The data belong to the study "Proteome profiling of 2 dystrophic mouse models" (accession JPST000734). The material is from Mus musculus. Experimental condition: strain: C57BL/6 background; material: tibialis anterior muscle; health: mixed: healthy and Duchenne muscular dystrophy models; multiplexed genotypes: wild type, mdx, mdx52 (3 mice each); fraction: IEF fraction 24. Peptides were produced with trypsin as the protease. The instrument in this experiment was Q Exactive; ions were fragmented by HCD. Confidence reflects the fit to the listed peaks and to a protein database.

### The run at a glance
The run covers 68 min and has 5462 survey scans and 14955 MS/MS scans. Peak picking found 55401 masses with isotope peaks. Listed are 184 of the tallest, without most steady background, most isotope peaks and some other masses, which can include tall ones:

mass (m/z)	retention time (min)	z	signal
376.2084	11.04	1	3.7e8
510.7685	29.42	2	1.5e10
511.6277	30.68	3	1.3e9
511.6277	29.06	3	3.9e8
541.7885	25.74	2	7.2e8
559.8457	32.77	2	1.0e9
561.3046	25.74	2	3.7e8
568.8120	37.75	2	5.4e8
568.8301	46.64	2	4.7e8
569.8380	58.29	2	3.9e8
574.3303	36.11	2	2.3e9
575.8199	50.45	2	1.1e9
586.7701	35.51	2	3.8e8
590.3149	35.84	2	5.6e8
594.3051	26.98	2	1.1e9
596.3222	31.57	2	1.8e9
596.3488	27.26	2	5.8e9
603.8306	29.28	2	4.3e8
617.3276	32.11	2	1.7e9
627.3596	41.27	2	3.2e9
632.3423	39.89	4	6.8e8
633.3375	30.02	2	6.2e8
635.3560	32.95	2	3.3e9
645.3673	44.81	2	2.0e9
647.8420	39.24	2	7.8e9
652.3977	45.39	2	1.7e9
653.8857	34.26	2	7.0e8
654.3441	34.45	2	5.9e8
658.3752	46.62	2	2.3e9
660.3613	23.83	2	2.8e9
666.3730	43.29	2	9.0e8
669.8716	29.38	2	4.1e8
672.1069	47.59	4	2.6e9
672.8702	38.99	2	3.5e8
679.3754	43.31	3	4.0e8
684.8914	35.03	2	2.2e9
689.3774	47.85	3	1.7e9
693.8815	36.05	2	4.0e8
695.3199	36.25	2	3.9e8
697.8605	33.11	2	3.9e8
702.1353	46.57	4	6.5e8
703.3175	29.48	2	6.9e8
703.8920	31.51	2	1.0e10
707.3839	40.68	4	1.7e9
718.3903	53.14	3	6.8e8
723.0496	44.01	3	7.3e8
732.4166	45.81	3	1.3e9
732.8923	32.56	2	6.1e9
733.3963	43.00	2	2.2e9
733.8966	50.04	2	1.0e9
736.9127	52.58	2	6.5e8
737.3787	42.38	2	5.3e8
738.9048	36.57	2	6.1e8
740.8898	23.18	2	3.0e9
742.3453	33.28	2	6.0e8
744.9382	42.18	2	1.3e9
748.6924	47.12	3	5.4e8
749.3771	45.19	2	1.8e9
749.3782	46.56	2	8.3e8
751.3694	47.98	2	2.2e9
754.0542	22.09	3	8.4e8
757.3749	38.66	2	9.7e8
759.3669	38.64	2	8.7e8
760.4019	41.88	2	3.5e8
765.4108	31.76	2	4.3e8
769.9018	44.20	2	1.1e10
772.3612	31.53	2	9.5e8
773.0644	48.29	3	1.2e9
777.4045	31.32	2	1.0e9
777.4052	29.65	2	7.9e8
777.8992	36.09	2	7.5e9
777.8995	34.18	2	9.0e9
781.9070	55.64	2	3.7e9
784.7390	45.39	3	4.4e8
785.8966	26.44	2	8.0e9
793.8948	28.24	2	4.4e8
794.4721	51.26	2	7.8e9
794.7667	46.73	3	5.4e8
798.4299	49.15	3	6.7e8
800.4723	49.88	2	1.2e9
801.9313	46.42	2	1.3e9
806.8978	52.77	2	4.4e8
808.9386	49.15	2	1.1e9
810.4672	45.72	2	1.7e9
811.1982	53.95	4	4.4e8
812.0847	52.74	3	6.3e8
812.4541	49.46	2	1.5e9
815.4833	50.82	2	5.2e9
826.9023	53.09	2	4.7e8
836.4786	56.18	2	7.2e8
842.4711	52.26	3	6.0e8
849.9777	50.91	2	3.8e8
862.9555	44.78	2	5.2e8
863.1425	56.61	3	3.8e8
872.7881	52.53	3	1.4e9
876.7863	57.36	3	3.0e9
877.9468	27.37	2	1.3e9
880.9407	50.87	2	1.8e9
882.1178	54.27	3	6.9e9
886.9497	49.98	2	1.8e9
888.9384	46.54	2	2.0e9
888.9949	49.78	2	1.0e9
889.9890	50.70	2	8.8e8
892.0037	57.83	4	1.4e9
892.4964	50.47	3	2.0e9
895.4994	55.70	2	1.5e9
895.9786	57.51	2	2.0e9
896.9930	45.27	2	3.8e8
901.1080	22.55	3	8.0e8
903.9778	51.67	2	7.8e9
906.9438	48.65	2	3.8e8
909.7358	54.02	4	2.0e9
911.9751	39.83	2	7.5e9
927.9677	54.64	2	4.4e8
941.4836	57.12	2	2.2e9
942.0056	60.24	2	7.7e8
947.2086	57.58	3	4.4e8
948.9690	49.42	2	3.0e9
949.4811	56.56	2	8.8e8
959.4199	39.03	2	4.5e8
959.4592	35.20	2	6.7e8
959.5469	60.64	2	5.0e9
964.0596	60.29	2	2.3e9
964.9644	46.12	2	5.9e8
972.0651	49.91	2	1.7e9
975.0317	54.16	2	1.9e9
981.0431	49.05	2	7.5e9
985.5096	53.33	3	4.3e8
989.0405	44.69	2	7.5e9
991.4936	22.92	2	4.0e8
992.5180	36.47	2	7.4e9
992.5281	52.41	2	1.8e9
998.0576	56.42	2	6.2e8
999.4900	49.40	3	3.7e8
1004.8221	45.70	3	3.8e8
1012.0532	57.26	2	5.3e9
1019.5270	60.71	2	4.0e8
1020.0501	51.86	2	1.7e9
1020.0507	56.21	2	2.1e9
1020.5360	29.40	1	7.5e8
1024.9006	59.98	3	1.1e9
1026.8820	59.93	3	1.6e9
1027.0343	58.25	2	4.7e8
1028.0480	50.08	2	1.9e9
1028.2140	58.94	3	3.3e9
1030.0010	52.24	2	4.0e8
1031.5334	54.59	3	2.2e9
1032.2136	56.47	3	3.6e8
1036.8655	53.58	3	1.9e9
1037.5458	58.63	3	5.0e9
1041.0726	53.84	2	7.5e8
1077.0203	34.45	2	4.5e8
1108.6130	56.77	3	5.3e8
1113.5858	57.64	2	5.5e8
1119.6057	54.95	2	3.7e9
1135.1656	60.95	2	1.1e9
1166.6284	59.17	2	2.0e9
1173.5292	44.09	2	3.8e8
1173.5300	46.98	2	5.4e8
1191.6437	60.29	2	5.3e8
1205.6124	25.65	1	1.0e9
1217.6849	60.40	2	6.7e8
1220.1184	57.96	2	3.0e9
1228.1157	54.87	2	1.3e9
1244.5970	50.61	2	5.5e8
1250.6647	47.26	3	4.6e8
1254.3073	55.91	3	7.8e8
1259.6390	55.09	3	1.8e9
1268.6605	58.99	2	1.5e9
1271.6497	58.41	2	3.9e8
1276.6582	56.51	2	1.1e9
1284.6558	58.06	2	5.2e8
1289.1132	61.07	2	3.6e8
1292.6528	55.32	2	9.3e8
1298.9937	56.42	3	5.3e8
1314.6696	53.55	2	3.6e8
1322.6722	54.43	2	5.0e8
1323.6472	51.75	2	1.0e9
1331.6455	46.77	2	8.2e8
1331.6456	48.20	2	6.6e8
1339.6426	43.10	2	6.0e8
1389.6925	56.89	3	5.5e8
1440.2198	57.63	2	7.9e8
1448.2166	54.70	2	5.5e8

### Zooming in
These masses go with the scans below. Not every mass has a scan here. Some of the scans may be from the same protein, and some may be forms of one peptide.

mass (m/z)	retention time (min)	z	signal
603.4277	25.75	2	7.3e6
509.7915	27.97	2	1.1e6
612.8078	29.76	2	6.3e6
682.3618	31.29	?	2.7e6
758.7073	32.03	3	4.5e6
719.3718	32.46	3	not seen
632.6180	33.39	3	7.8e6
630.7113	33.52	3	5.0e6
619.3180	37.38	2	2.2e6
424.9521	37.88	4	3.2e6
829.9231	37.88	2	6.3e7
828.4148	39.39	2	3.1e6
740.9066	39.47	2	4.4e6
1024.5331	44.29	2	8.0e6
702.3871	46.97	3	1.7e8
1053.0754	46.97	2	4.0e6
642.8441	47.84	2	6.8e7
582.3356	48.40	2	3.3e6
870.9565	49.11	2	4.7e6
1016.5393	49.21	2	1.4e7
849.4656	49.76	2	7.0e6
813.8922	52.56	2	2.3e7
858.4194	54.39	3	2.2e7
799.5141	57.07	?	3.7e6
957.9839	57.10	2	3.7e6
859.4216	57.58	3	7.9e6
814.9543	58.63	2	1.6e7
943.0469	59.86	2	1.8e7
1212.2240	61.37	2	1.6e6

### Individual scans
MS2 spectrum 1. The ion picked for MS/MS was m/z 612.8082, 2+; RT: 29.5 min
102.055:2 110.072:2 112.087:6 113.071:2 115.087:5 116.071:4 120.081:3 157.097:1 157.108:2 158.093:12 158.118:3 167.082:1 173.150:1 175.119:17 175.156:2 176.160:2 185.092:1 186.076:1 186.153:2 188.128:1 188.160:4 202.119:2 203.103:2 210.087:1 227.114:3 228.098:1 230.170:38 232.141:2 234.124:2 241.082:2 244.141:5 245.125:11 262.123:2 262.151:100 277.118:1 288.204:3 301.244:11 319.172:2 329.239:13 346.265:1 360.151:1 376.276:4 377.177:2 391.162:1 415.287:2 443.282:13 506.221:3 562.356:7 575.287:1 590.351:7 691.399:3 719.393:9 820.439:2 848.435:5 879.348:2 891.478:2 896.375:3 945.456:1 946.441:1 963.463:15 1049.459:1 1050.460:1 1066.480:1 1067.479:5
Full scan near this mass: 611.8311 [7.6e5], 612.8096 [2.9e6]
Fragment ions: imm E = 102.055, imm R-NH3 = 112.087, imm F = 120.081, y1-H2O = 157.108, y1-NH3 = 158.093, y1 = 175.119, tag ion = 230.170, y2-H2O = 244.141, y2-NH3 = 245.125, y2 = 262.151, internal FE = 277.118, a1 = 301.244, b1 = 329.239, y3-NH3 = 360.151, y3 = 377.177, internal NFE = 391.162, a2 = 415.287, b2 = 443.282, y4 = 506.221, a3 = 562.356, b3 = 590.351, a4 = 691.399, b4 = 719.393, a5 = 820.439, b5 = 848.435, y7-NH3 = 879.348, y7 = 896.375, b6-H2O = 945.456, b6-NH3 = 946.441, b6 = 963.463
Rank 1: (tmt)-VNFEEDSR, 99%

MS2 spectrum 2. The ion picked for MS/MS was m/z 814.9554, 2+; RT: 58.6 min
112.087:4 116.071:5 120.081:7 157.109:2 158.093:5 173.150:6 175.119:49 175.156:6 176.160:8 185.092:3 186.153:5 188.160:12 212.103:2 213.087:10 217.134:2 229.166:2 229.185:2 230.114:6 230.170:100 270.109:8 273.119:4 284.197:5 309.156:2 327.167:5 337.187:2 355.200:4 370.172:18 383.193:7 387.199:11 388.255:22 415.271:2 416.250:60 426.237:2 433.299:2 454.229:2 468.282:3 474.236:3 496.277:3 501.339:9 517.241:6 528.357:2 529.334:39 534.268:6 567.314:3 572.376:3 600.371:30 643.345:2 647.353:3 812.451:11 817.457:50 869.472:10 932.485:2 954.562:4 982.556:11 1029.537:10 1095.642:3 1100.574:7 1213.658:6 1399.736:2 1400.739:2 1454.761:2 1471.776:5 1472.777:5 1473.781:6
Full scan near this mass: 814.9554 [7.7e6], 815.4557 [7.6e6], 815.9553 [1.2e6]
Fragment ions: imm R-NH3 = 112.087, imm F = 120.081, y1-H2O = 157.109, y1-NH3 = 158.093, y1 = 175.119, internal PD-CO = 185.092, internal PD = 213.087, tag ion = 230.170, internal PDG = 270.109, y2-NH3 = 273.119, internal GLI = 284.197, y3-NH3 = 370.172, internal PDGL = 383.193, y3 = 387.199, a1 = 388.255, b1 = 416.250, internal PDGLI = 496.277, a2 = 501.339, y4-NH3 = 517.241, b2 = 529.334, y4 = 534.268, a3 = 572.376, b3 = 600.371, internal PDGLIF = 643.345, y5 = 647.353, b5 = 812.451, y7 = 817.457, b6 = 869.472, y8 = 932.485, a7 = 954.562, b7 = 982.556, y9 = 1029.537, b8 = 1095.642, y10 = 1100.574, y11 = 1213.658
Rank 1: (tmt)-WLAPDGLIFPDR, 99%

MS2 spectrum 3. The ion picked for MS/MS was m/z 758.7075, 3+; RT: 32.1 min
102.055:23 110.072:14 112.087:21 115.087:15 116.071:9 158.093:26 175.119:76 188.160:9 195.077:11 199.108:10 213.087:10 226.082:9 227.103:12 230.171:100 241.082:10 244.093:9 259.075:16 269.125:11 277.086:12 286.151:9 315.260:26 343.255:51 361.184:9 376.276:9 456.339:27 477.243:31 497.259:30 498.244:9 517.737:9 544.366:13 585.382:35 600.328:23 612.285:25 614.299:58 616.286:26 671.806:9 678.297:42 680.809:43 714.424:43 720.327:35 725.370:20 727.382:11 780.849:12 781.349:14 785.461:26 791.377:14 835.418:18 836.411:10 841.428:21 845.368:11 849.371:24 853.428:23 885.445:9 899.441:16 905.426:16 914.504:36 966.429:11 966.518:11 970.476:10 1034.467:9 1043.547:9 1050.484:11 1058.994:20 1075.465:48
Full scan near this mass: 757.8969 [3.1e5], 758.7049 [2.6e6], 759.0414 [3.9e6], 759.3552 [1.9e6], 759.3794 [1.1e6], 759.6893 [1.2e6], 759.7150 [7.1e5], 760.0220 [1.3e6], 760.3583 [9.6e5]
Fragment ions: imm E = 102.055, imm R-NH3 = 112.087, y1-NH3 = 158.093, y1 = 175.119, internal PE-CO = 199.108, internal EGG-H2O = 226.082, internal PE = 227.103, tag ion = 230.171, internal EGG = 244.093, internal ER = 286.151, a1 = 315.260, b1 = 343.255, b2 = 456.339, y4 = 477.243, b3 = 585.382, b8++ = 600.328, y11++ = 616.286, y12-H2O++ = 671.806, y12++ = 680.809, b4 = 714.424, y7 = 720.327, y14++ = 780.849, y14++ M+1 = 781.349, b5 = 785.461, y15++ = 845.368, y8 = 849.371, b14++ = 899.441, b6 = 914.504, y17++ = 966.429, b7 = 1043.547, y10 = 1075.465
Rank 1: (tmt)-LLEEAEERPEEGGEQSSR, 99%

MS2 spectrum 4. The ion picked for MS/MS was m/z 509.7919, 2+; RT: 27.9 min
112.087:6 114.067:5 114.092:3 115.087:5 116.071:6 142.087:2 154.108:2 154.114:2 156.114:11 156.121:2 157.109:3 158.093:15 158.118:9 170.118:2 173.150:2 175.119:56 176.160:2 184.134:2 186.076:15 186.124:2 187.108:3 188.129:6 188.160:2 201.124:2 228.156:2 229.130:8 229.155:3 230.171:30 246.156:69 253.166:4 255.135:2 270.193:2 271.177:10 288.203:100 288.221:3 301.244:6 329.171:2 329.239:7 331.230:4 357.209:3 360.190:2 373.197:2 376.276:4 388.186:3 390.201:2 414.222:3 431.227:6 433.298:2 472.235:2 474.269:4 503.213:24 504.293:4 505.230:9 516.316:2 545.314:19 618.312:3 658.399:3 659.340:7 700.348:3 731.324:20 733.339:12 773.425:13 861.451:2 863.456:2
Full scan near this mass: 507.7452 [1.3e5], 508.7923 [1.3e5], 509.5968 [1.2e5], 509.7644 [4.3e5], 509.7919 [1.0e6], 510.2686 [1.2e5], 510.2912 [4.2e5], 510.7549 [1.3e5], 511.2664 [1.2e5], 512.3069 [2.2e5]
Fragment ions: imm R-NH3 = 112.087, y1-H2O = 157.109, y1-NH3 = 158.093, y1 = 175.119, y2-NH3 = 229.130, tag ion = 230.171, y2 = 246.156, a1 = 301.244, b1 = 329.239, y4 = 474.269, b3 = 545.314, b4 = 658.399, b5 = 773.425
Rank 1: (tmt)-VTDLDAR, 70%

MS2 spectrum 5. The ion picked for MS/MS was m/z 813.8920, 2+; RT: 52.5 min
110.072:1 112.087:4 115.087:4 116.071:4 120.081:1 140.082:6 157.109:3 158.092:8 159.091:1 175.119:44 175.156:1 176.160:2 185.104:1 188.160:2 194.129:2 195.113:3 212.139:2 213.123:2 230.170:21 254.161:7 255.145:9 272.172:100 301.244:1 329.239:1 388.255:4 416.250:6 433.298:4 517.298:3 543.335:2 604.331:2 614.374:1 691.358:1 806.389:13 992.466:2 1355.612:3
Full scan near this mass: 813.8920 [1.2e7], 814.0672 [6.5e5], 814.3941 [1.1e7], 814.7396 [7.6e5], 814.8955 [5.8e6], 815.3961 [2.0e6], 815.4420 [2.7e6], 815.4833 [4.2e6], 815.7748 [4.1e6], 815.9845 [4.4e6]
Fragment ions: imm R-NH3 = 112.087, imm F = 120.081, y1-H2O = 157.109, y1-NH3 = 158.092, imm W = 159.091, y1 = 175.119, tag ion = 230.170, y2-H2O = 254.161, y2-NH3 = 255.145, y2 = 272.172, a1 = 388.255, b1 = 416.250, b2 = 517.298, b3 = 604.331, b4 = 691.358, b5 = 806.389, b6 = 992.466, b9 = 1355.612
Rank 1: (tmt)-WTSSDWTFDPR, 99%

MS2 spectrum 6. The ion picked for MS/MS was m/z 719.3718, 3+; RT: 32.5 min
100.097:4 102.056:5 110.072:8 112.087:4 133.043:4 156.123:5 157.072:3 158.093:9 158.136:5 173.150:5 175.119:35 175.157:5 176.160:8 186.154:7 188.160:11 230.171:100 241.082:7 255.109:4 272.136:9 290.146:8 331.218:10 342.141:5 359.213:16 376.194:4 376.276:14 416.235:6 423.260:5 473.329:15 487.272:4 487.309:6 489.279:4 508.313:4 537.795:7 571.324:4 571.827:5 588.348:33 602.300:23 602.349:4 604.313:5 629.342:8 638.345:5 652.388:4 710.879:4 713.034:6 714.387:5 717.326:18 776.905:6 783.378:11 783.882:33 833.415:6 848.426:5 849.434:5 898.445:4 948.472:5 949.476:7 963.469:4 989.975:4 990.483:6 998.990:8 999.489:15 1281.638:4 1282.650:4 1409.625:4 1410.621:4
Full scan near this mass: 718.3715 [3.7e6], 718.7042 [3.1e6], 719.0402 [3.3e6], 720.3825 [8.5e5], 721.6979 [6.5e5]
Fragment ions: imm E = 102.056, imm R-NH3 = 112.087, y1-NH3 = 158.093, y1 = 175.119, tag ion = 230.171, y2-NH3 = 272.136, a1 = 331.218, b1 = 359.213, y3 = 376.194, b2 = 416.235, b3 = 487.272, y4 = 489.279, b6++ = 537.795, y5-NH3 = 571.324, y5 = 588.348, b4 = 602.300, b5 = 717.326, b11++ = 783.378, b11++ M+1 = 783.882, y9 = 948.472, y9 M+1 = 949.476
Rank 1: (tmt)-EGADDK(tmt)MTSGDVLSNR picked at isotope +3, 99%

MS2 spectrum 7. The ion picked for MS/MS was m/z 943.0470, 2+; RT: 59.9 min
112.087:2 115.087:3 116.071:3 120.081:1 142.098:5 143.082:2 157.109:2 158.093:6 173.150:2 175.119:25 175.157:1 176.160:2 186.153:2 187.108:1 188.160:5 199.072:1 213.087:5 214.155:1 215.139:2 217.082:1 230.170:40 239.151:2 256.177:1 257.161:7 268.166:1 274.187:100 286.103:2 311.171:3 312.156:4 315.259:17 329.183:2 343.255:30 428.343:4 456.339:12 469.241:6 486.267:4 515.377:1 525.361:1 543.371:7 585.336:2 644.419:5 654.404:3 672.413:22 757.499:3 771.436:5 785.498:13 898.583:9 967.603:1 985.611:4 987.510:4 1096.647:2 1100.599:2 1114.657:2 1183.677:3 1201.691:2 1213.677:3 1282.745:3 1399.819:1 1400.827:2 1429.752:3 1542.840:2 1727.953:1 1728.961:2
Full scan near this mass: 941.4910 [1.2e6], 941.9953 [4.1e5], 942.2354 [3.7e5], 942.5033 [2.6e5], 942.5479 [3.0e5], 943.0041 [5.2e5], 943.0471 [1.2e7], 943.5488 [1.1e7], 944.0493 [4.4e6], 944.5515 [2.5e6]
Fragment ions: imm R-NH3 = 112.087, y1-H2O = 157.109, y1-NH3 = 158.093, y1 = 175.119, internal SV = 187.108, internal SE-H2O = 199.072, internal PD = 213.087, internal SE = 217.082, tag ion = 230.170, y2-H2O = 256.177, y2-NH3 = 257.161, y2 = 274.187, internal VPD = 312.156, a1 = 315.259, b1 = 343.255, a2 = 428.343, b2 = 456.339, y4-NH3 = 469.241, y4 = 486.267, a3 = 515.377, b3-H2O = 525.361, b3 = 543.371, y5 = 585.336, a4 = 644.419, b4-H2O = 654.404, b4 = 672.413, a5 = 757.499, y7 = 771.436, b5 = 785.498, b6 = 898.583, b7-H2O = 967.603, b7 = 985.611, y9 = 987.510, b8-H2O = 1096.647, y10 = 1100.599, b8 = 1114.657, b9-H2O = 1183.677, b9 = 1201.691, y11 = 1213.677, b10-H2O = 1282.745, b11 = 1399.819, b11 M+1 = 1400.827, y13 = 1429.752, y14 = 1542.840
Rank 1: (tmt)-LISEILSESVVPDVR, 99%

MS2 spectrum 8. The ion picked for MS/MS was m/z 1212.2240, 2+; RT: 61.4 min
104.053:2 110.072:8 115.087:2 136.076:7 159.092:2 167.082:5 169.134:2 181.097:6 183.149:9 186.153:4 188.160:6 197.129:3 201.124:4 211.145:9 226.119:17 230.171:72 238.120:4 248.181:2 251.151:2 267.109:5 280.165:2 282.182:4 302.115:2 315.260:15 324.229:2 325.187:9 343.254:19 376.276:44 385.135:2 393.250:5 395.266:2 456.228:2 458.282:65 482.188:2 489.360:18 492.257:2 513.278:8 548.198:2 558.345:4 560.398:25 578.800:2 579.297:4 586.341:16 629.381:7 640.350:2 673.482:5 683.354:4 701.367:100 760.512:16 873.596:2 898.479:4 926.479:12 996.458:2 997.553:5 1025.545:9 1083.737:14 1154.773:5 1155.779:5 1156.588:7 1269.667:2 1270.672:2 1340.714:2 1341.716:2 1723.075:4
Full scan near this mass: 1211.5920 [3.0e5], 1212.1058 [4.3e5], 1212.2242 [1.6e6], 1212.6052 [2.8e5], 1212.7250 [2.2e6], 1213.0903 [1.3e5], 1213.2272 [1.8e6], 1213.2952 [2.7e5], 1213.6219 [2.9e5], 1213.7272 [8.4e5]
Fragment ions: imm M = 104.053, internal PL-CO = 183.149, internal IS = 201.124, internal PL = 211.145, internal PQ = 226.119, tag ion = 230.171, internal LAP = 282.182, a1 = 315.260, internal PLI = 324.229, internal PQV = 325.187, b1 = 343.254, y1 = 376.276, internal LAPL = 395.266, internal PQVM = 456.228, b2 = 458.282, y2 = 489.360, a3 = 558.345, y3 = 560.398, b3 = 586.341, internal PQVMLA = 640.350, y4 = 673.482, b4-H2O = 683.354, b4 = 701.367, y5 = 760.512, y6 = 873.596, a6 = 898.479, b6 = 926.479, a7 = 997.553, b7 = 1025.545, y8 = 1083.737, y9 = 1154.773, y9 M+1 = 1155.779, b8 = 1156.588, b9 = 1269.667, b9 M+1 = 1270.672, b10 = 1340.714, b10 M+1 = 1341.716, y14 = 1723.075
Rank 1: (tmt)-IN(deam)QDPQVMLAPLISIALK(tmt), 98%

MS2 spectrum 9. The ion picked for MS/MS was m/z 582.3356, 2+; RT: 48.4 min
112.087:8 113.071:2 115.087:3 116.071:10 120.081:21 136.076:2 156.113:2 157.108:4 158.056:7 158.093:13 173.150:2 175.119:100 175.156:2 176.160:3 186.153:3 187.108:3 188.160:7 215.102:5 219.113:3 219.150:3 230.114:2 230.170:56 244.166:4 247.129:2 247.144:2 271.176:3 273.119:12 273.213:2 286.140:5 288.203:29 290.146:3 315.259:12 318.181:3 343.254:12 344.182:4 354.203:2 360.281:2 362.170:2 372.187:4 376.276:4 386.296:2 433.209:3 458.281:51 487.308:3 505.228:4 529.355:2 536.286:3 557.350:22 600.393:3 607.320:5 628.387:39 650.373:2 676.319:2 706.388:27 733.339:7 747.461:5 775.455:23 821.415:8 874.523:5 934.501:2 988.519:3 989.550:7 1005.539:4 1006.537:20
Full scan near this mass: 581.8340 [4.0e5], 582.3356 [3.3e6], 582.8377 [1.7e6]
Fragment ions: imm R-NH3 = 112.087, imm F = 120.081, y1-H2O = 157.108, y1-NH3 = 158.093, y1 = 175.119, internal DV-CO = 187.108, internal DV = 215.102, internal AF = 219.113, internal FV-CO = 219.150, tag ion = 230.170, internal FV = 247.144, y2-NH3 = 273.119, internal DVA = 286.140, y2 = 290.146, a1 = 315.259, internal VAF = 318.181, b1 = 343.254, internal FVD = 362.170, y3-NH3 = 372.187, internal DVAF = 433.209, b2 = 458.281, a3 = 529.355, y4 = 536.286, b3 = 557.350, a4 = 600.393, y5 = 607.320, b4 = 628.387, y6 = 706.388, a5 = 747.461, b5 = 775.455, y7 = 821.415, b6 = 874.523, b7 = 989.550
Rank 1: (tmt)-IDVAFVDR, 99%

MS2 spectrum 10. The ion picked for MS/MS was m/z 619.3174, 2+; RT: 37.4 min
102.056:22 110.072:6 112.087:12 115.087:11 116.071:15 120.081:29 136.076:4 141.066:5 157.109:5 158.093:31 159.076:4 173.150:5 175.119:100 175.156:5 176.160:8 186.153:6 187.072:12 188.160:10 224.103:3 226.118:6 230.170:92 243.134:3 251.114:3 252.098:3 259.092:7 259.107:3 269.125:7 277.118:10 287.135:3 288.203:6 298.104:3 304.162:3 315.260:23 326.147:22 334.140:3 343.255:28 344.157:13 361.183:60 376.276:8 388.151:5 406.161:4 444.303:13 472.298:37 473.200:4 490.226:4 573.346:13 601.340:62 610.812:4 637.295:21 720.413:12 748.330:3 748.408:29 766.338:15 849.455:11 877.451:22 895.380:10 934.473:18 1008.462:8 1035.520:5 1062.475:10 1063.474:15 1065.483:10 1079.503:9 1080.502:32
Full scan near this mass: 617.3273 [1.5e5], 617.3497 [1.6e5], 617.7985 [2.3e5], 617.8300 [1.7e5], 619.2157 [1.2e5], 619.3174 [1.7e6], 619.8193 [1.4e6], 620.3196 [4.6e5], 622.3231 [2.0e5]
Fragment ions: imm E = 102.056, imm R-NH3 = 112.087, imm F = 120.081, y1-H2O = 157.109, y1-NH3 = 158.093, internal EG-CO = 159.076, y1 = 175.119, internal EG = 187.072, tag ion = 230.170, internal EE = 259.092, internal EF-H2O = 259.107, internal EF = 277.118, y2-NH3 = 287.135, y2 = 304.162, a1 = 315.260, internal FEG = 334.140, b1 = 343.255, y3-NH3 = 344.157, y3 = 361.183, internal EEF-H2O = 388.151, internal EEF = 406.161, a2 = 444.303, b2 = 472.298, y4-NH3 = 473.200, y4 = 490.226, a3 = 573.346, b3 = 601.340, y5 = 637.295, a4 = 720.413, y6-H2O = 748.330, b4 = 748.408, y6 = 766.338, a5 = 849.455, b5 = 877.451, y7 = 895.380, b6 = 934.473
Rank 1: (tmt)-LEEFEGER, 99%

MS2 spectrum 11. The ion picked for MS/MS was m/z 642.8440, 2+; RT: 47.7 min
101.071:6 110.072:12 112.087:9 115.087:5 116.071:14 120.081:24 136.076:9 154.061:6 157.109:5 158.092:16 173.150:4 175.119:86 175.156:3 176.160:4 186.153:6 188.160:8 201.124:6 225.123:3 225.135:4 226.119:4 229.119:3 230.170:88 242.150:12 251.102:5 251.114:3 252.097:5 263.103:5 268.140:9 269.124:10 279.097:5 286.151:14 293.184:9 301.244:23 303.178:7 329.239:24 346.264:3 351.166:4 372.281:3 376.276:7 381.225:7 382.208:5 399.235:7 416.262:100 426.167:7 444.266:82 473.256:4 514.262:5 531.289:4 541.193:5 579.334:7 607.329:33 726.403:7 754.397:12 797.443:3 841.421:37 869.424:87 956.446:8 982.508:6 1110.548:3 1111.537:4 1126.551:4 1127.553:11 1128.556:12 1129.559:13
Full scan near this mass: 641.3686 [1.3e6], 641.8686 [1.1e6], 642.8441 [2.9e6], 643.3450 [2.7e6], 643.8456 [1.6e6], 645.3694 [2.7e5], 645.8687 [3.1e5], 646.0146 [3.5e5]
Fragment ions: imm Q = 101.071, imm R-NH3 = 112.087, imm F = 120.081, imm Y = 136.076, y1-H2O = 157.109, y1-NH3 = 158.092, y1 = 175.119, internal DL-CO = 201.124, internal DL = 229.119, tag ion = 230.170, internal LQ = 242.150, internal DY-CO = 251.102, internal FD = 263.103, internal DY = 279.097, y2-NH3 = 286.151, a1 = 301.244, y2 = 303.178, b1 = 329.239, y3-NH3 = 399.235, y3 = 416.262, internal DYF = 426.167, b2 = 444.266, y4-NH3 = 514.262, y4 = 531.289, internal DYFD = 541.193, a3 = 579.334, b3 = 607.329, a4 = 726.403, b4 = 754.397, y6 = 841.421, b5 = 869.424, y7 = 956.446, b6 = 982.508
Rank 1: (tmt)-VDYFDLQR, 99%

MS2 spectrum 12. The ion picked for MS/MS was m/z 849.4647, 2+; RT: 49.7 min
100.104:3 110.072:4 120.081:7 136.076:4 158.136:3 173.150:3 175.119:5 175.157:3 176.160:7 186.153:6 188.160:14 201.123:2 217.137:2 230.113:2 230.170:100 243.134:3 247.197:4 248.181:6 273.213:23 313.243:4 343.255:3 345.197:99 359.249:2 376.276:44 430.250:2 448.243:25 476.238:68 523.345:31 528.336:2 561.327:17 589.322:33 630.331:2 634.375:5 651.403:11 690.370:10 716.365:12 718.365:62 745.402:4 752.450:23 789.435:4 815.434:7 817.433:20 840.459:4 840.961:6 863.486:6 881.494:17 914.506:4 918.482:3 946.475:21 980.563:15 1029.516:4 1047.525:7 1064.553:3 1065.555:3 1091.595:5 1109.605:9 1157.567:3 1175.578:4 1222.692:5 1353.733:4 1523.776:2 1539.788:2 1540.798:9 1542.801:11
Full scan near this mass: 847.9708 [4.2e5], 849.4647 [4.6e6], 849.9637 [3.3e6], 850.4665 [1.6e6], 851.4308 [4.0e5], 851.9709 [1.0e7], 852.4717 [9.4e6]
Fragment ions: imm F = 120.081, internal TQ = 230.113, tag ion = 230.170, internal IE = 243.134, b1 = 345.197, y1-NH3 = 359.249, y1 = 376.276, a2 = 448.243, b2 = 476.238, y2 = 523.345, a3 = 561.327, b3 = 589.322, y3-NH3 = 634.375, y3 = 651.403, a4 = 690.370, b4 = 718.365, y4 = 752.450, a5 = 789.435, b5 = 817.433, precursor-H2O++ = 840.459, precursor-H2O++ M+1 = 840.961, y5-H2O = 863.486, y5 = 881.494, a6 = 918.482, b6 = 946.475, y6 = 980.563, b7-H2O = 1029.516, b7 = 1047.525, y7-H2O = 1091.595, y7 = 1109.605, b8-H2O = 1157.567, b8 = 1175.578, y8 = 1222.692, y9 = 1353.733
Rank 1: (tmt)-DMIEVETQFK(tmt), 99%

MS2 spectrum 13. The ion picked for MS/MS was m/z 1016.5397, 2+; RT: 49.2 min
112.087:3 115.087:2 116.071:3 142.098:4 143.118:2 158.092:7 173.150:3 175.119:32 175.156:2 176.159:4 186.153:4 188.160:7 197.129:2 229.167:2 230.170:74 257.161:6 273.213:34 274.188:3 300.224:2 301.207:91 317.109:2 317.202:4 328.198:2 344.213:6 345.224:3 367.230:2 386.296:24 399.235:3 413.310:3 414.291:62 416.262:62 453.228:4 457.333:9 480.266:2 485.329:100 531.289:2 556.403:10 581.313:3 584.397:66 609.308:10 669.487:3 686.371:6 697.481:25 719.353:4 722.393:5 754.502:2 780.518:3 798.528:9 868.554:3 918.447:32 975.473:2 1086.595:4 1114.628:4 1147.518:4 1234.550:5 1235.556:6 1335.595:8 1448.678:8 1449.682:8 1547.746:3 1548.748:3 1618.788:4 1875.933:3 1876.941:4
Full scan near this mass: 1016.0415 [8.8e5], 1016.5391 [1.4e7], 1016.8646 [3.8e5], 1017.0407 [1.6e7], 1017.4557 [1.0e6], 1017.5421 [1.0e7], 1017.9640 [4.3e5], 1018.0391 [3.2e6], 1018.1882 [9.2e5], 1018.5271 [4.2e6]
Fragment ions: imm R-NH3 = 112.087, y1-NH3 = 158.092, y1 = 175.119, tag ion = 230.170, y2-NH3 = 257.161, a1 = 273.213, y2 = 274.188, b1 = 301.207, internal SGGD = 317.109, y3-NH3 = 328.198, y3 = 345.224, a2 = 386.296, y4-NH3 = 399.235, b2 = 414.291, y4 = 416.262, a3 = 457.333, b3 = 485.329, y5 = 531.289, a4 = 556.403, b4 = 584.397, a5 = 669.487, b5 = 697.481, y7 = 719.353, b6-H2O = 780.518, b6 = 798.528, y9 = 918.447, b10 = 1114.628, y12 = 1147.518, y13 = 1234.550, y13 M+1 = 1235.556, y14 = 1335.595, y15 = 1448.678, y15 M+1 = 1449.682, y16 = 1547.746, y16 M+1 = 1548.748, y17 = 1618.788
Rank 1: (tmt)-AIAVLTSGGDAQGMN(deam)AAVR, 99%

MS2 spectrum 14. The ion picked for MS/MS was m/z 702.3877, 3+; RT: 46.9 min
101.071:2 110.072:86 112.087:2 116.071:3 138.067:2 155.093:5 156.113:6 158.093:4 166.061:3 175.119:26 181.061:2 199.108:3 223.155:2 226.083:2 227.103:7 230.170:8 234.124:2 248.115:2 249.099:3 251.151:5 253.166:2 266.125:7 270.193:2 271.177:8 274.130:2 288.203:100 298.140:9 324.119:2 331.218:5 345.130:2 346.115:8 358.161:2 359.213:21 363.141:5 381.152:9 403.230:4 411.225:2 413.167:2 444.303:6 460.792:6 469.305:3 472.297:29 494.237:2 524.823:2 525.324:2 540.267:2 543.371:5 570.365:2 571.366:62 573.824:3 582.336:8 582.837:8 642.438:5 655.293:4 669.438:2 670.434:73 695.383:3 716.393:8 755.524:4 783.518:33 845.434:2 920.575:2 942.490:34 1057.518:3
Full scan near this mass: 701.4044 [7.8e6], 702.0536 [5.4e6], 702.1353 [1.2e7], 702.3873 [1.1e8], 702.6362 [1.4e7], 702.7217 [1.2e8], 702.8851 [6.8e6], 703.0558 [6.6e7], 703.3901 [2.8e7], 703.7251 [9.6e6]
Fragment ions: imm Q = 101.071, imm H = 110.072, imm R-NH3 = 112.087, y1-NH3 = 158.093, y1 = 175.119, internal PE-CO = 199.108, internal IH-CO = 223.155, internal PE = 227.103, tag ion = 230.170, internal IH = 251.151, internal HQ = 266.125, y2-H2O = 270.193, y2-NH3 = 271.177, y2 = 288.203, internal PEA = 298.140, a1 = 331.218, internal LED = 358.161, b1 = 359.213, internal HQD = 381.152, y3 = 403.230, internal PEAL = 411.225, internal DPEA = 413.167, a2 = 444.303, b6++ = 460.792, b2 = 472.297, internal IHQD = 494.237, b7++ = 524.823, b7++ M+1 = 525.324, internal PEALE = 540.267, a3 = 543.371, b3 = 571.366, b8-NH3++ = 573.824, b8++ = 582.336, b8++ M+1 = 582.837, a4 = 642.438, internal PEALED = 655.293, b4 = 670.434, b10++ = 695.383, y6 = 716.393, a5 = 755.524, b5 = 783.518, y7 = 845.434, b6 = 920.575, y8 = 942.490, y9 = 1057.518
Rank 1: (tmt)-EIVVIHQDPEALEDIR, 99%

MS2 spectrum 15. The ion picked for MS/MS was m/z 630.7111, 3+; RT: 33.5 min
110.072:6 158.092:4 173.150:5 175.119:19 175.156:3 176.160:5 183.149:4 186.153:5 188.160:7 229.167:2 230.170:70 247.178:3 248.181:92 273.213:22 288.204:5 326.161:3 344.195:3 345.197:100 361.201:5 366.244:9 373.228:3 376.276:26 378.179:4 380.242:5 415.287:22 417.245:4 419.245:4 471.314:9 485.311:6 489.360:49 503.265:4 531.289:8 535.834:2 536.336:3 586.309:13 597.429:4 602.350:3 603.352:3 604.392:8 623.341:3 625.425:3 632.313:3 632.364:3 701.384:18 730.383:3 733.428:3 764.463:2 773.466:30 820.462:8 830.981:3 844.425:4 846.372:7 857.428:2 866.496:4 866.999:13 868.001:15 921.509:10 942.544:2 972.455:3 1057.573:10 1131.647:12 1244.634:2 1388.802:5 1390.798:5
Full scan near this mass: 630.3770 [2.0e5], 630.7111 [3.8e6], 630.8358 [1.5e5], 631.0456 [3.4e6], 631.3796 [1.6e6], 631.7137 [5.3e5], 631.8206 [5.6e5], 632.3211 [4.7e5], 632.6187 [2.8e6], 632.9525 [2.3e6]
Fragment ions: tag ion = 230.170, b1 = 345.197, y1 = 376.276, b3++ = 380.242, b5++ = 485.311, y2 = 489.360, b6++ = 535.834, b6++ M+1 = 536.336, y3 = 604.392, internal GK(tmt)PI = 625.425, b9++ = 701.384, y4 = 733.428, y10-H2O++ = 764.463, y10++ = 773.466, y5 = 820.462, y6 = 921.509, y8 = 1131.647
Rank 1: (tmt)-N(deam)GK(tmt)PITSEDIK(tmt), 99%

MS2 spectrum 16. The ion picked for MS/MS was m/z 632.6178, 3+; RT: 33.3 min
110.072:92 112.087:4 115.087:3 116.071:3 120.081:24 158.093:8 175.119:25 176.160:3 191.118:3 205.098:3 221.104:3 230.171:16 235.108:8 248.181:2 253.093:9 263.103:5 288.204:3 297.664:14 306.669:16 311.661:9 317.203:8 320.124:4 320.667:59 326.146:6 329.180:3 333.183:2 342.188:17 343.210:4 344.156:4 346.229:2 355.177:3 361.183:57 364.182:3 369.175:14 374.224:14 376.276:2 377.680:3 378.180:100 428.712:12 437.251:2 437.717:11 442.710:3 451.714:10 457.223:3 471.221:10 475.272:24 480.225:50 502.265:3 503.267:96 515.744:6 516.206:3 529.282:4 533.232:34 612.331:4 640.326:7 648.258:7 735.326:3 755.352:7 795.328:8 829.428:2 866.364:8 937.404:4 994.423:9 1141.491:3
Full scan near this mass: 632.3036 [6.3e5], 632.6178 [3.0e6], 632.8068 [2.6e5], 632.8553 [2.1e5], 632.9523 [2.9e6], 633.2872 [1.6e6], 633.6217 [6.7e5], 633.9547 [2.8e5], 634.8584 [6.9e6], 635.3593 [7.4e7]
Fragment ions: none
Rank 1: no peptide assigned

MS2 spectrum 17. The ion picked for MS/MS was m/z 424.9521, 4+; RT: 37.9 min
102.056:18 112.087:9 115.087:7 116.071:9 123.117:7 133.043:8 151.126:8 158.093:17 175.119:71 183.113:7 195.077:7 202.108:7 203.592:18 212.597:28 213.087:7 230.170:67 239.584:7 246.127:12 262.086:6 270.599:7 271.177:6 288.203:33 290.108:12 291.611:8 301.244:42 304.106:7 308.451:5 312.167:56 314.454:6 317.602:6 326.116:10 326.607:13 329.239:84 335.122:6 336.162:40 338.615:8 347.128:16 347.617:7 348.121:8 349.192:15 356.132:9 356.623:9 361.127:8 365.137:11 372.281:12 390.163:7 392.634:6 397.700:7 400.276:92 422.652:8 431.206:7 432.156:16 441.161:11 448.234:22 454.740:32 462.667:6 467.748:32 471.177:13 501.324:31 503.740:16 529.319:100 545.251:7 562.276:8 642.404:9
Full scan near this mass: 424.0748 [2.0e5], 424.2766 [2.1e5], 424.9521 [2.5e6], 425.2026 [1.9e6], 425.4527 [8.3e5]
Fragment ions: imm E = 102.056, imm R-NH3 = 112.087, imm C(cam) = 133.043, y1-NH3 = 158.093, y1 = 175.119, internal PD = 213.087, tag ion = 230.170, y2-NH3 = 271.177, y2 = 288.203, a1 = 301.244, b1 = 329.239, y5-H2O++ = 356.132, y5-NH3++ = 356.623, y5++ = 365.137, a2 = 372.281, b2 = 400.276, y6++ = 422.652, y3-NH3 = 431.206, y3 = 448.234, y7-NH3++ = 462.667, y7++ = 471.177, a3 = 501.324, b3 = 529.319, y4-NH3 = 545.251, y4 = 562.276, b4 = 642.404
Rank 1: (tmt)-VAELNPDENC(cam)IR with a calcium ion in place of two protons (+37.947 Da) (unlocalised), 90%

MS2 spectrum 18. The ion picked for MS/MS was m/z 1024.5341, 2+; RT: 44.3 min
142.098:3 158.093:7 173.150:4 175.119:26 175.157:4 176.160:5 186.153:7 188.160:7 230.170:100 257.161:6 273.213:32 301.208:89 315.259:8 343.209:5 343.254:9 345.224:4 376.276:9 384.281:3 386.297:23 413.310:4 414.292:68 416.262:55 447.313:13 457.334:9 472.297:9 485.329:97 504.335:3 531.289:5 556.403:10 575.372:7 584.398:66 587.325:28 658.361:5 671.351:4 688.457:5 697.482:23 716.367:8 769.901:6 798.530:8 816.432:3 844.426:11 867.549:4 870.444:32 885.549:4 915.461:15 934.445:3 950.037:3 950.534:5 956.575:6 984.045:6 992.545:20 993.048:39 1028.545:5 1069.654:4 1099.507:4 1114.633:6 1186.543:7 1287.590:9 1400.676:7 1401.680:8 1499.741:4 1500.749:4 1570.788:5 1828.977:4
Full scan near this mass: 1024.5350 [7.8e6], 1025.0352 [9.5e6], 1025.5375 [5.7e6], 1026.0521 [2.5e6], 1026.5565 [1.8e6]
Against scan 13, the neutral mass is about 15.99 Da heavier. Shared peaks include scan 13's b4, b5, b6, b10, y1, y3, y4 and y5. Moved by the same mass: scan 13's y9 to 934.445.
Fragment ions: y1-NH3 = 158.093, y1 = 175.119, tag ion = 230.170, y2-NH3 = 257.161, a1 = 273.213, b1 = 301.208, y3 = 345.224, a2 = 386.297, b2 = 414.292, y4 = 416.262, a3 = 457.334, b3 = 485.329, y5 = 531.289, a4 = 556.403, b4 = 584.398, y7-CH4SO = 671.351, b5 = 697.482, b6 = 798.530, b7-H2O = 867.549, y9-CH4SO = 870.444, y9 = 934.445, precursor-CH4SO++ = 992.545, precursor-CH4SO++ M+1 = 993.048, y12-CH4SO = 1099.507, b10 = 1114.633, y13-CH4SO = 1186.543, y14-CH4SO = 1287.590, y15-CH4SO = 1400.676, y15-CH4SO M+1 = 1401.680, y16-CH4SO = 1499.741, b14-NH3 = 1500.749, y17-CH4SO = 1570.788
Rank 1: (tmt)-AIAVLTSGGDAQGM(ox)N(deam)AAVR, 99%

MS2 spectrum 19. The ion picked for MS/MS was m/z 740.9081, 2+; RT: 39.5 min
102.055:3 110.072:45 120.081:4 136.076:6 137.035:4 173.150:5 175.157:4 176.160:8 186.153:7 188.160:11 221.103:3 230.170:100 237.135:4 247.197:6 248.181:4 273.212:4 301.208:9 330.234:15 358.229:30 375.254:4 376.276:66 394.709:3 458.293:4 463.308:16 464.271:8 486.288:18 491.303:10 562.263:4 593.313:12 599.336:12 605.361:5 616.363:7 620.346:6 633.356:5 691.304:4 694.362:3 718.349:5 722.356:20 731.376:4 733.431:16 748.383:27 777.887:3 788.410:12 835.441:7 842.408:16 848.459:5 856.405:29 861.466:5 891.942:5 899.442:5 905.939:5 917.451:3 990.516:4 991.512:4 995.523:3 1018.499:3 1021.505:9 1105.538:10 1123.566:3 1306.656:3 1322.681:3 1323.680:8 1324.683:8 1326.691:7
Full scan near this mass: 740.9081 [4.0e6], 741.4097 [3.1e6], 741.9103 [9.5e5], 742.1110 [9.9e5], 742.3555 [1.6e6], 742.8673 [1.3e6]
Fragment ions: imm E = 102.055, imm F = 120.081, tag ion = 230.170, a1 = 330.234, b1 = 358.229, y1 = 376.276, a2 = 458.293, b2 = 486.288, y2 = 491.303, a3 = 605.361, y3 = 620.346, b3 = 633.356, y4 = 733.431, b4 = 748.383, y5 = 848.459, b5 = 861.466, b6 = 990.516, b6 M+1 = 991.512, y6 = 995.523, b7 = 1105.538
Rank 1: (tmt)-QQFDLEN(deam)K(tmt), 99%

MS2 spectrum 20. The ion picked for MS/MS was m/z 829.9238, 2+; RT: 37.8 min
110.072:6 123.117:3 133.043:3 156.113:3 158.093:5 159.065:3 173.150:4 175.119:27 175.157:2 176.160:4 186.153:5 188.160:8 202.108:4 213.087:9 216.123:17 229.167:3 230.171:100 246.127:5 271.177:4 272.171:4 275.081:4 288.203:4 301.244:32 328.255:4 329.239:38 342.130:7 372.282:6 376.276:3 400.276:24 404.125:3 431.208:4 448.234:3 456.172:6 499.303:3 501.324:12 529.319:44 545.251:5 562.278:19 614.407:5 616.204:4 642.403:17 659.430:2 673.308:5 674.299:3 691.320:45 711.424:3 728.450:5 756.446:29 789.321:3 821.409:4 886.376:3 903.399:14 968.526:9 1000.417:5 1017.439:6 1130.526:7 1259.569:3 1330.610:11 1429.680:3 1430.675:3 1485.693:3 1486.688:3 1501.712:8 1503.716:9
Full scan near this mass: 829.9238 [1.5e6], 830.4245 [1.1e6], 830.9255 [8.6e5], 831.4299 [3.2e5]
Relative to scan 17, this peptide measures about 37.95 Da lighter. Shared peaks include that scan's b1, b2, b3, b4, y1, y2, y3 and y4.
Fragment ions: imm C(cam) = 133.043, y1-NH3 = 158.093, y1 = 175.119, internal PD = 213.087, tag ion = 230.171, y2-NH3 = 271.177, internal NC(cam) = 275.081, y2 = 288.203, a1 = 301.244, b1 = 329.239, internal PDE = 342.130, a2 = 372.282, b2 = 400.276, internal ENC(cam) = 404.125, y3-NH3 = 431.208, y3 = 448.234, internal NPDE = 456.172, a3 = 501.324, b3 = 529.319, y4-NH3 = 545.251, y4 = 562.278, a4 = 614.407, internal PDENC(cam) = 616.204, b4 = 642.403, y5-H2O = 673.308, y5-NH3 = 674.299, y5 = 691.320, a5 = 728.450, b5 = 756.446, y6-NH3 = 789.321, precursor-NH3++ = 821.409, y7-NH3 = 886.376, y7 = 903.399, b7 = 968.526, y8-NH3 = 1000.417, y8 = 1017.439, y9 = 1130.526, y10 = 1259.569, y11 = 1330.610
Rank 1: (tmt)-VAELNPDENC(cam)IR, 99%

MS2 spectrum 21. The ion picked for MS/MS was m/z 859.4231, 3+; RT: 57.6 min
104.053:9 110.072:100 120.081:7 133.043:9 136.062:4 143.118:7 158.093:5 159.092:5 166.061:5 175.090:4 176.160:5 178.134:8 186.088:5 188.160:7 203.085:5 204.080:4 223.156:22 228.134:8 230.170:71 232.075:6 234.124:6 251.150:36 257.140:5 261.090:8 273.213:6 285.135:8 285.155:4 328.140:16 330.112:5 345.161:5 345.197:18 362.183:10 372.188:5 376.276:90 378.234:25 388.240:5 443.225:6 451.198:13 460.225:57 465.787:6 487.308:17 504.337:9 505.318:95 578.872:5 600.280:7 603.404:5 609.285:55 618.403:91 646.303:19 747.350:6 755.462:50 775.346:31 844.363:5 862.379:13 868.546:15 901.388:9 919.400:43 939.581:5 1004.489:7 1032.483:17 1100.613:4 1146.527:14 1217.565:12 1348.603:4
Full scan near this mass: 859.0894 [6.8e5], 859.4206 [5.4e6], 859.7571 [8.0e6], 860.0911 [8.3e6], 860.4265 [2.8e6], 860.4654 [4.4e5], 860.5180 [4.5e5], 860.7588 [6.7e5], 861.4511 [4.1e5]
Fragment ions: imm M = 104.053, imm H = 110.072, imm C(cam) = 133.043, internal NA-CO = 158.093, imm W = 159.092, internal AM-CO = 175.090, internal NA = 186.088, internal AM = 203.085, internal C(cam)A-CO = 204.080, internal LH-CO = 223.156, internal LN = 228.134, tag ion = 230.170, internal C(cam)A = 232.075, internal LH = 251.150, internal ME = 261.090, internal GLN = 285.155, internal C(cam)AL = 345.161, b1 = 345.197, internal SGLN = 372.188, y1 = 376.276, y4++ = 378.234, b2 = 460.225, y2-H2O = 487.308, y2 = 505.318, y3 = 618.403, b3 = 646.303, a4 = 747.350, y4 = 755.462, b4 = 775.346, b5-H2O = 844.363, b5 = 862.379, y5 = 868.546, b6-H2O = 901.388, b6 = 919.400, y6 = 939.581, a7 = 1004.489, b7 = 1032.483, b8 = 1146.527, b9 = 1217.565, b10 = 1348.603
Rank 1: (tmt)-DDWESGLNAMEC(cam)ALHLEK(tmt), 99%

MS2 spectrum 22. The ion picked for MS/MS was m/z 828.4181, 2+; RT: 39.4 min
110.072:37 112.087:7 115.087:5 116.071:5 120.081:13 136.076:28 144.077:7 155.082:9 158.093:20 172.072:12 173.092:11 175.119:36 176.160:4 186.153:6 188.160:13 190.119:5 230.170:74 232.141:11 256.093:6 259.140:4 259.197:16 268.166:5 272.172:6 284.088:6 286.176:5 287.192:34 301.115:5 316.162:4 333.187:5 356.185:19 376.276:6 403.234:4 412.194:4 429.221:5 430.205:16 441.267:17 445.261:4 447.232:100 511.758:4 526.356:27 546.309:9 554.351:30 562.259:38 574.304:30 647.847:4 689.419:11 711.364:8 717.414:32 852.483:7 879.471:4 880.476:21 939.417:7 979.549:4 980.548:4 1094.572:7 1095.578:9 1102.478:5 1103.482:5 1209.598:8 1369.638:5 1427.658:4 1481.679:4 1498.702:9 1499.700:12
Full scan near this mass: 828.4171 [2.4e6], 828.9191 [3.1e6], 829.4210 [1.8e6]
Fragment ions: imm R-NH3 = 112.087, imm Y = 136.076, internal NG-CO = 144.077, internal PG = 155.082, y1-NH3 = 158.093, internal NG = 172.072, y1 = 175.119, tag ion = 230.170, y2-NH3 = 259.140, a1 = 259.197, internal PGL = 268.166, b1 = 287.192, y3-NH3 = 316.162, y3 = 333.187, y4-H2O = 429.221, y4-NH3 = 430.205, b3 = 441.267, y4 = 447.232, a4 = 526.356, b4 = 554.351, y5 = 562.259, a5 = 689.419, b5 = 717.414, a6 = 852.483, b6 = 880.476, y8 = 939.417, b7 = 979.549, b7 M+1 = 980.548, b8 = 1094.572, b8 M+1 = 1095.578, y9 = 1102.478, y9 M+1 = 1103.482, b9 = 1209.598, y12 = 1369.638
Rank 1: (tmt)-GPGLYYVDDNGTR, 99%

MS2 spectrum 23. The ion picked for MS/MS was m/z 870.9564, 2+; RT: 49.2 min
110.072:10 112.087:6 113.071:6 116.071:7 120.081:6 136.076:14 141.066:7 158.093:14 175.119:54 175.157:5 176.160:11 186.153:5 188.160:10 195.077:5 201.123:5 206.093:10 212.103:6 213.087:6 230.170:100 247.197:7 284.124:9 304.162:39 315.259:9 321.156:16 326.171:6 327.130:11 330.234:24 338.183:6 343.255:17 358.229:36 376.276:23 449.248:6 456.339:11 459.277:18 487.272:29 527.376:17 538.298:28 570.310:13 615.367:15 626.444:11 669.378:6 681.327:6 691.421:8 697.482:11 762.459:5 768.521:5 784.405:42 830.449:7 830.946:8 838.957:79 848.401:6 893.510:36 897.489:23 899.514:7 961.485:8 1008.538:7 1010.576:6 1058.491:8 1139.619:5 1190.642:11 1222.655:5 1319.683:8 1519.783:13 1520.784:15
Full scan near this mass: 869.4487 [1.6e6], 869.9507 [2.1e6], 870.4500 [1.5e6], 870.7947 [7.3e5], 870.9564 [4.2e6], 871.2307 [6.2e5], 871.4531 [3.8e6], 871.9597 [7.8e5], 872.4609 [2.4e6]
Fragment ions: imm R-NH3 = 112.087, imm Y = 136.076, y1-NH3 = 158.093, y1 = 175.119, tag ion = 230.170, y2-NH3 = 321.156, a1 = 330.234, y2 = 338.183, b1 = 358.229, a2 = 459.277, b2 = 487.272, y4 = 538.298, b3-CH4SO = 570.310, b4-CH4SO = 669.378, b5-CH4SO = 784.405, precursor-CH4SO++ = 838.957, b5 = 848.401, y7 = 893.510, b6-CH4SO = 897.489, b6 = 961.485, y8 = 1008.538, b7-CH4SO = 1010.576, b8-CH4SO = 1139.619, y10-CH4SO = 1190.642, y11-CH4SO = 1319.683
Rank 1: (tmt)-QEM(ox)VDIIETVYR, 99%

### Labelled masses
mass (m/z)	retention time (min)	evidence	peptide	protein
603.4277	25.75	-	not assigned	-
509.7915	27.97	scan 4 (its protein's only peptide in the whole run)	(tmt)-VTDLDAR (uncertain)	Notch2, if the peptide is right (rests on one peptide)
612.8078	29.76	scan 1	(tmt)-VNFEEDSR	Sec31a
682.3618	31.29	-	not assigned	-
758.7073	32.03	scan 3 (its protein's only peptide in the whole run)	(tmt)-LLEEAEERPEEGGEQSSR	Akap9 (rests on one peptide)
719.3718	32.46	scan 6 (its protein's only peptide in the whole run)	(tmt)-EGADDK(tmt)MTSGDVLSNR picked at isotope +3	Bpnt2 (rests on one peptide)
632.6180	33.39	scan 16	not assigned	-
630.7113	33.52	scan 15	(tmt)-N(deam)GK(tmt)PITSEDIK(tmt)	Pfkm
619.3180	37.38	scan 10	(tmt)-LEEFEGER	Golga3
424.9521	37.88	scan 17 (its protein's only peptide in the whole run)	(tmt)-VAELNPDENC(cam)IR + a calcium ion in place of two protons (+37.947 Da) (site open)	Sqor (rests on one peptide)
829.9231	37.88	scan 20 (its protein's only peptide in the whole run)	(tmt)-VAELNPDENC(cam)IR	Sqor (rests on one peptide)
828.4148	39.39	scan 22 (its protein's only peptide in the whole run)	(tmt)-GPGLYYVDDNGTR	Psmb8 (rests on one peptide)
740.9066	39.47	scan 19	(tmt)-QQFDLEN(deam)K(tmt)	Pgm1
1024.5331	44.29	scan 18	(tmt)-AIAVLTSGGDAQGM(ox)N(deam)AAVR	Pfkm
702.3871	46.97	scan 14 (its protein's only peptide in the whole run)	(tmt)-EIVVIHQDPEALEDIR	Iars1 (rests on one peptide)
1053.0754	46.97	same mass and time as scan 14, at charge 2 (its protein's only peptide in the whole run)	(tmt)-EIVVIHQDPEALEDIR	Iars1 (rests on one peptide)
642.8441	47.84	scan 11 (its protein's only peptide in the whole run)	(tmt)-VDYFDLQR	Rnf123 (rests on one peptide)
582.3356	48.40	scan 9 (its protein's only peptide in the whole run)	(tmt)-IDVAFVDR	Trip13 (rests on one peptide)
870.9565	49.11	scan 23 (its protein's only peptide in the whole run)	(tmt)-QEM(ox)VDIIETVYR	Txnl4a (rests on one peptide)
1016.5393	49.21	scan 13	(tmt)-AIAVLTSGGDAQGMN(deam)AAVR	Pfkm
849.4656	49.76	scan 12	(tmt)-DMIEVETQFK(tmt)	Erap1
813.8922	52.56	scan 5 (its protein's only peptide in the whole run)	(tmt)-WTSSDWTFDPR	Kyat3 (rests on one peptide)
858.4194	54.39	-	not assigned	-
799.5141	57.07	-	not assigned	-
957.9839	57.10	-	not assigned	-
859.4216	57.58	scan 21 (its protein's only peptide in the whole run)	(tmt)-DDWESGLNAMEC(cam)ALHLEK(tmt)	Fth1 (rests on one peptide)
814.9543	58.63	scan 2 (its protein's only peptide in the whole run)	(tmt)-WLAPDGLIFPDR	Prmt1 (rests on one peptide)
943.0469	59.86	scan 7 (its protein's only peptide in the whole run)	(tmt)-LISEILSESVVPDVR	Smarce1 (rests on one peptide)
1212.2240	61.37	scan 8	(tmt)-IN(deam)QDPQVMLAPLISIALK(tmt)	Pgm1

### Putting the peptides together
- Scans 8 and 19: 2 peptides of Phosphoglucomutase-1 (Pgm1, Q9D0F9). These scans cover residues 173-180 and 528-545 of its 562 residues.
- Scans 13, 15 and 18: 2 peptides of ATP-dependent 6-phosphofructokinase, muscle type (Pfkm, P47857). These scans cover residues 17-35 and 270-280 of its 780 residues.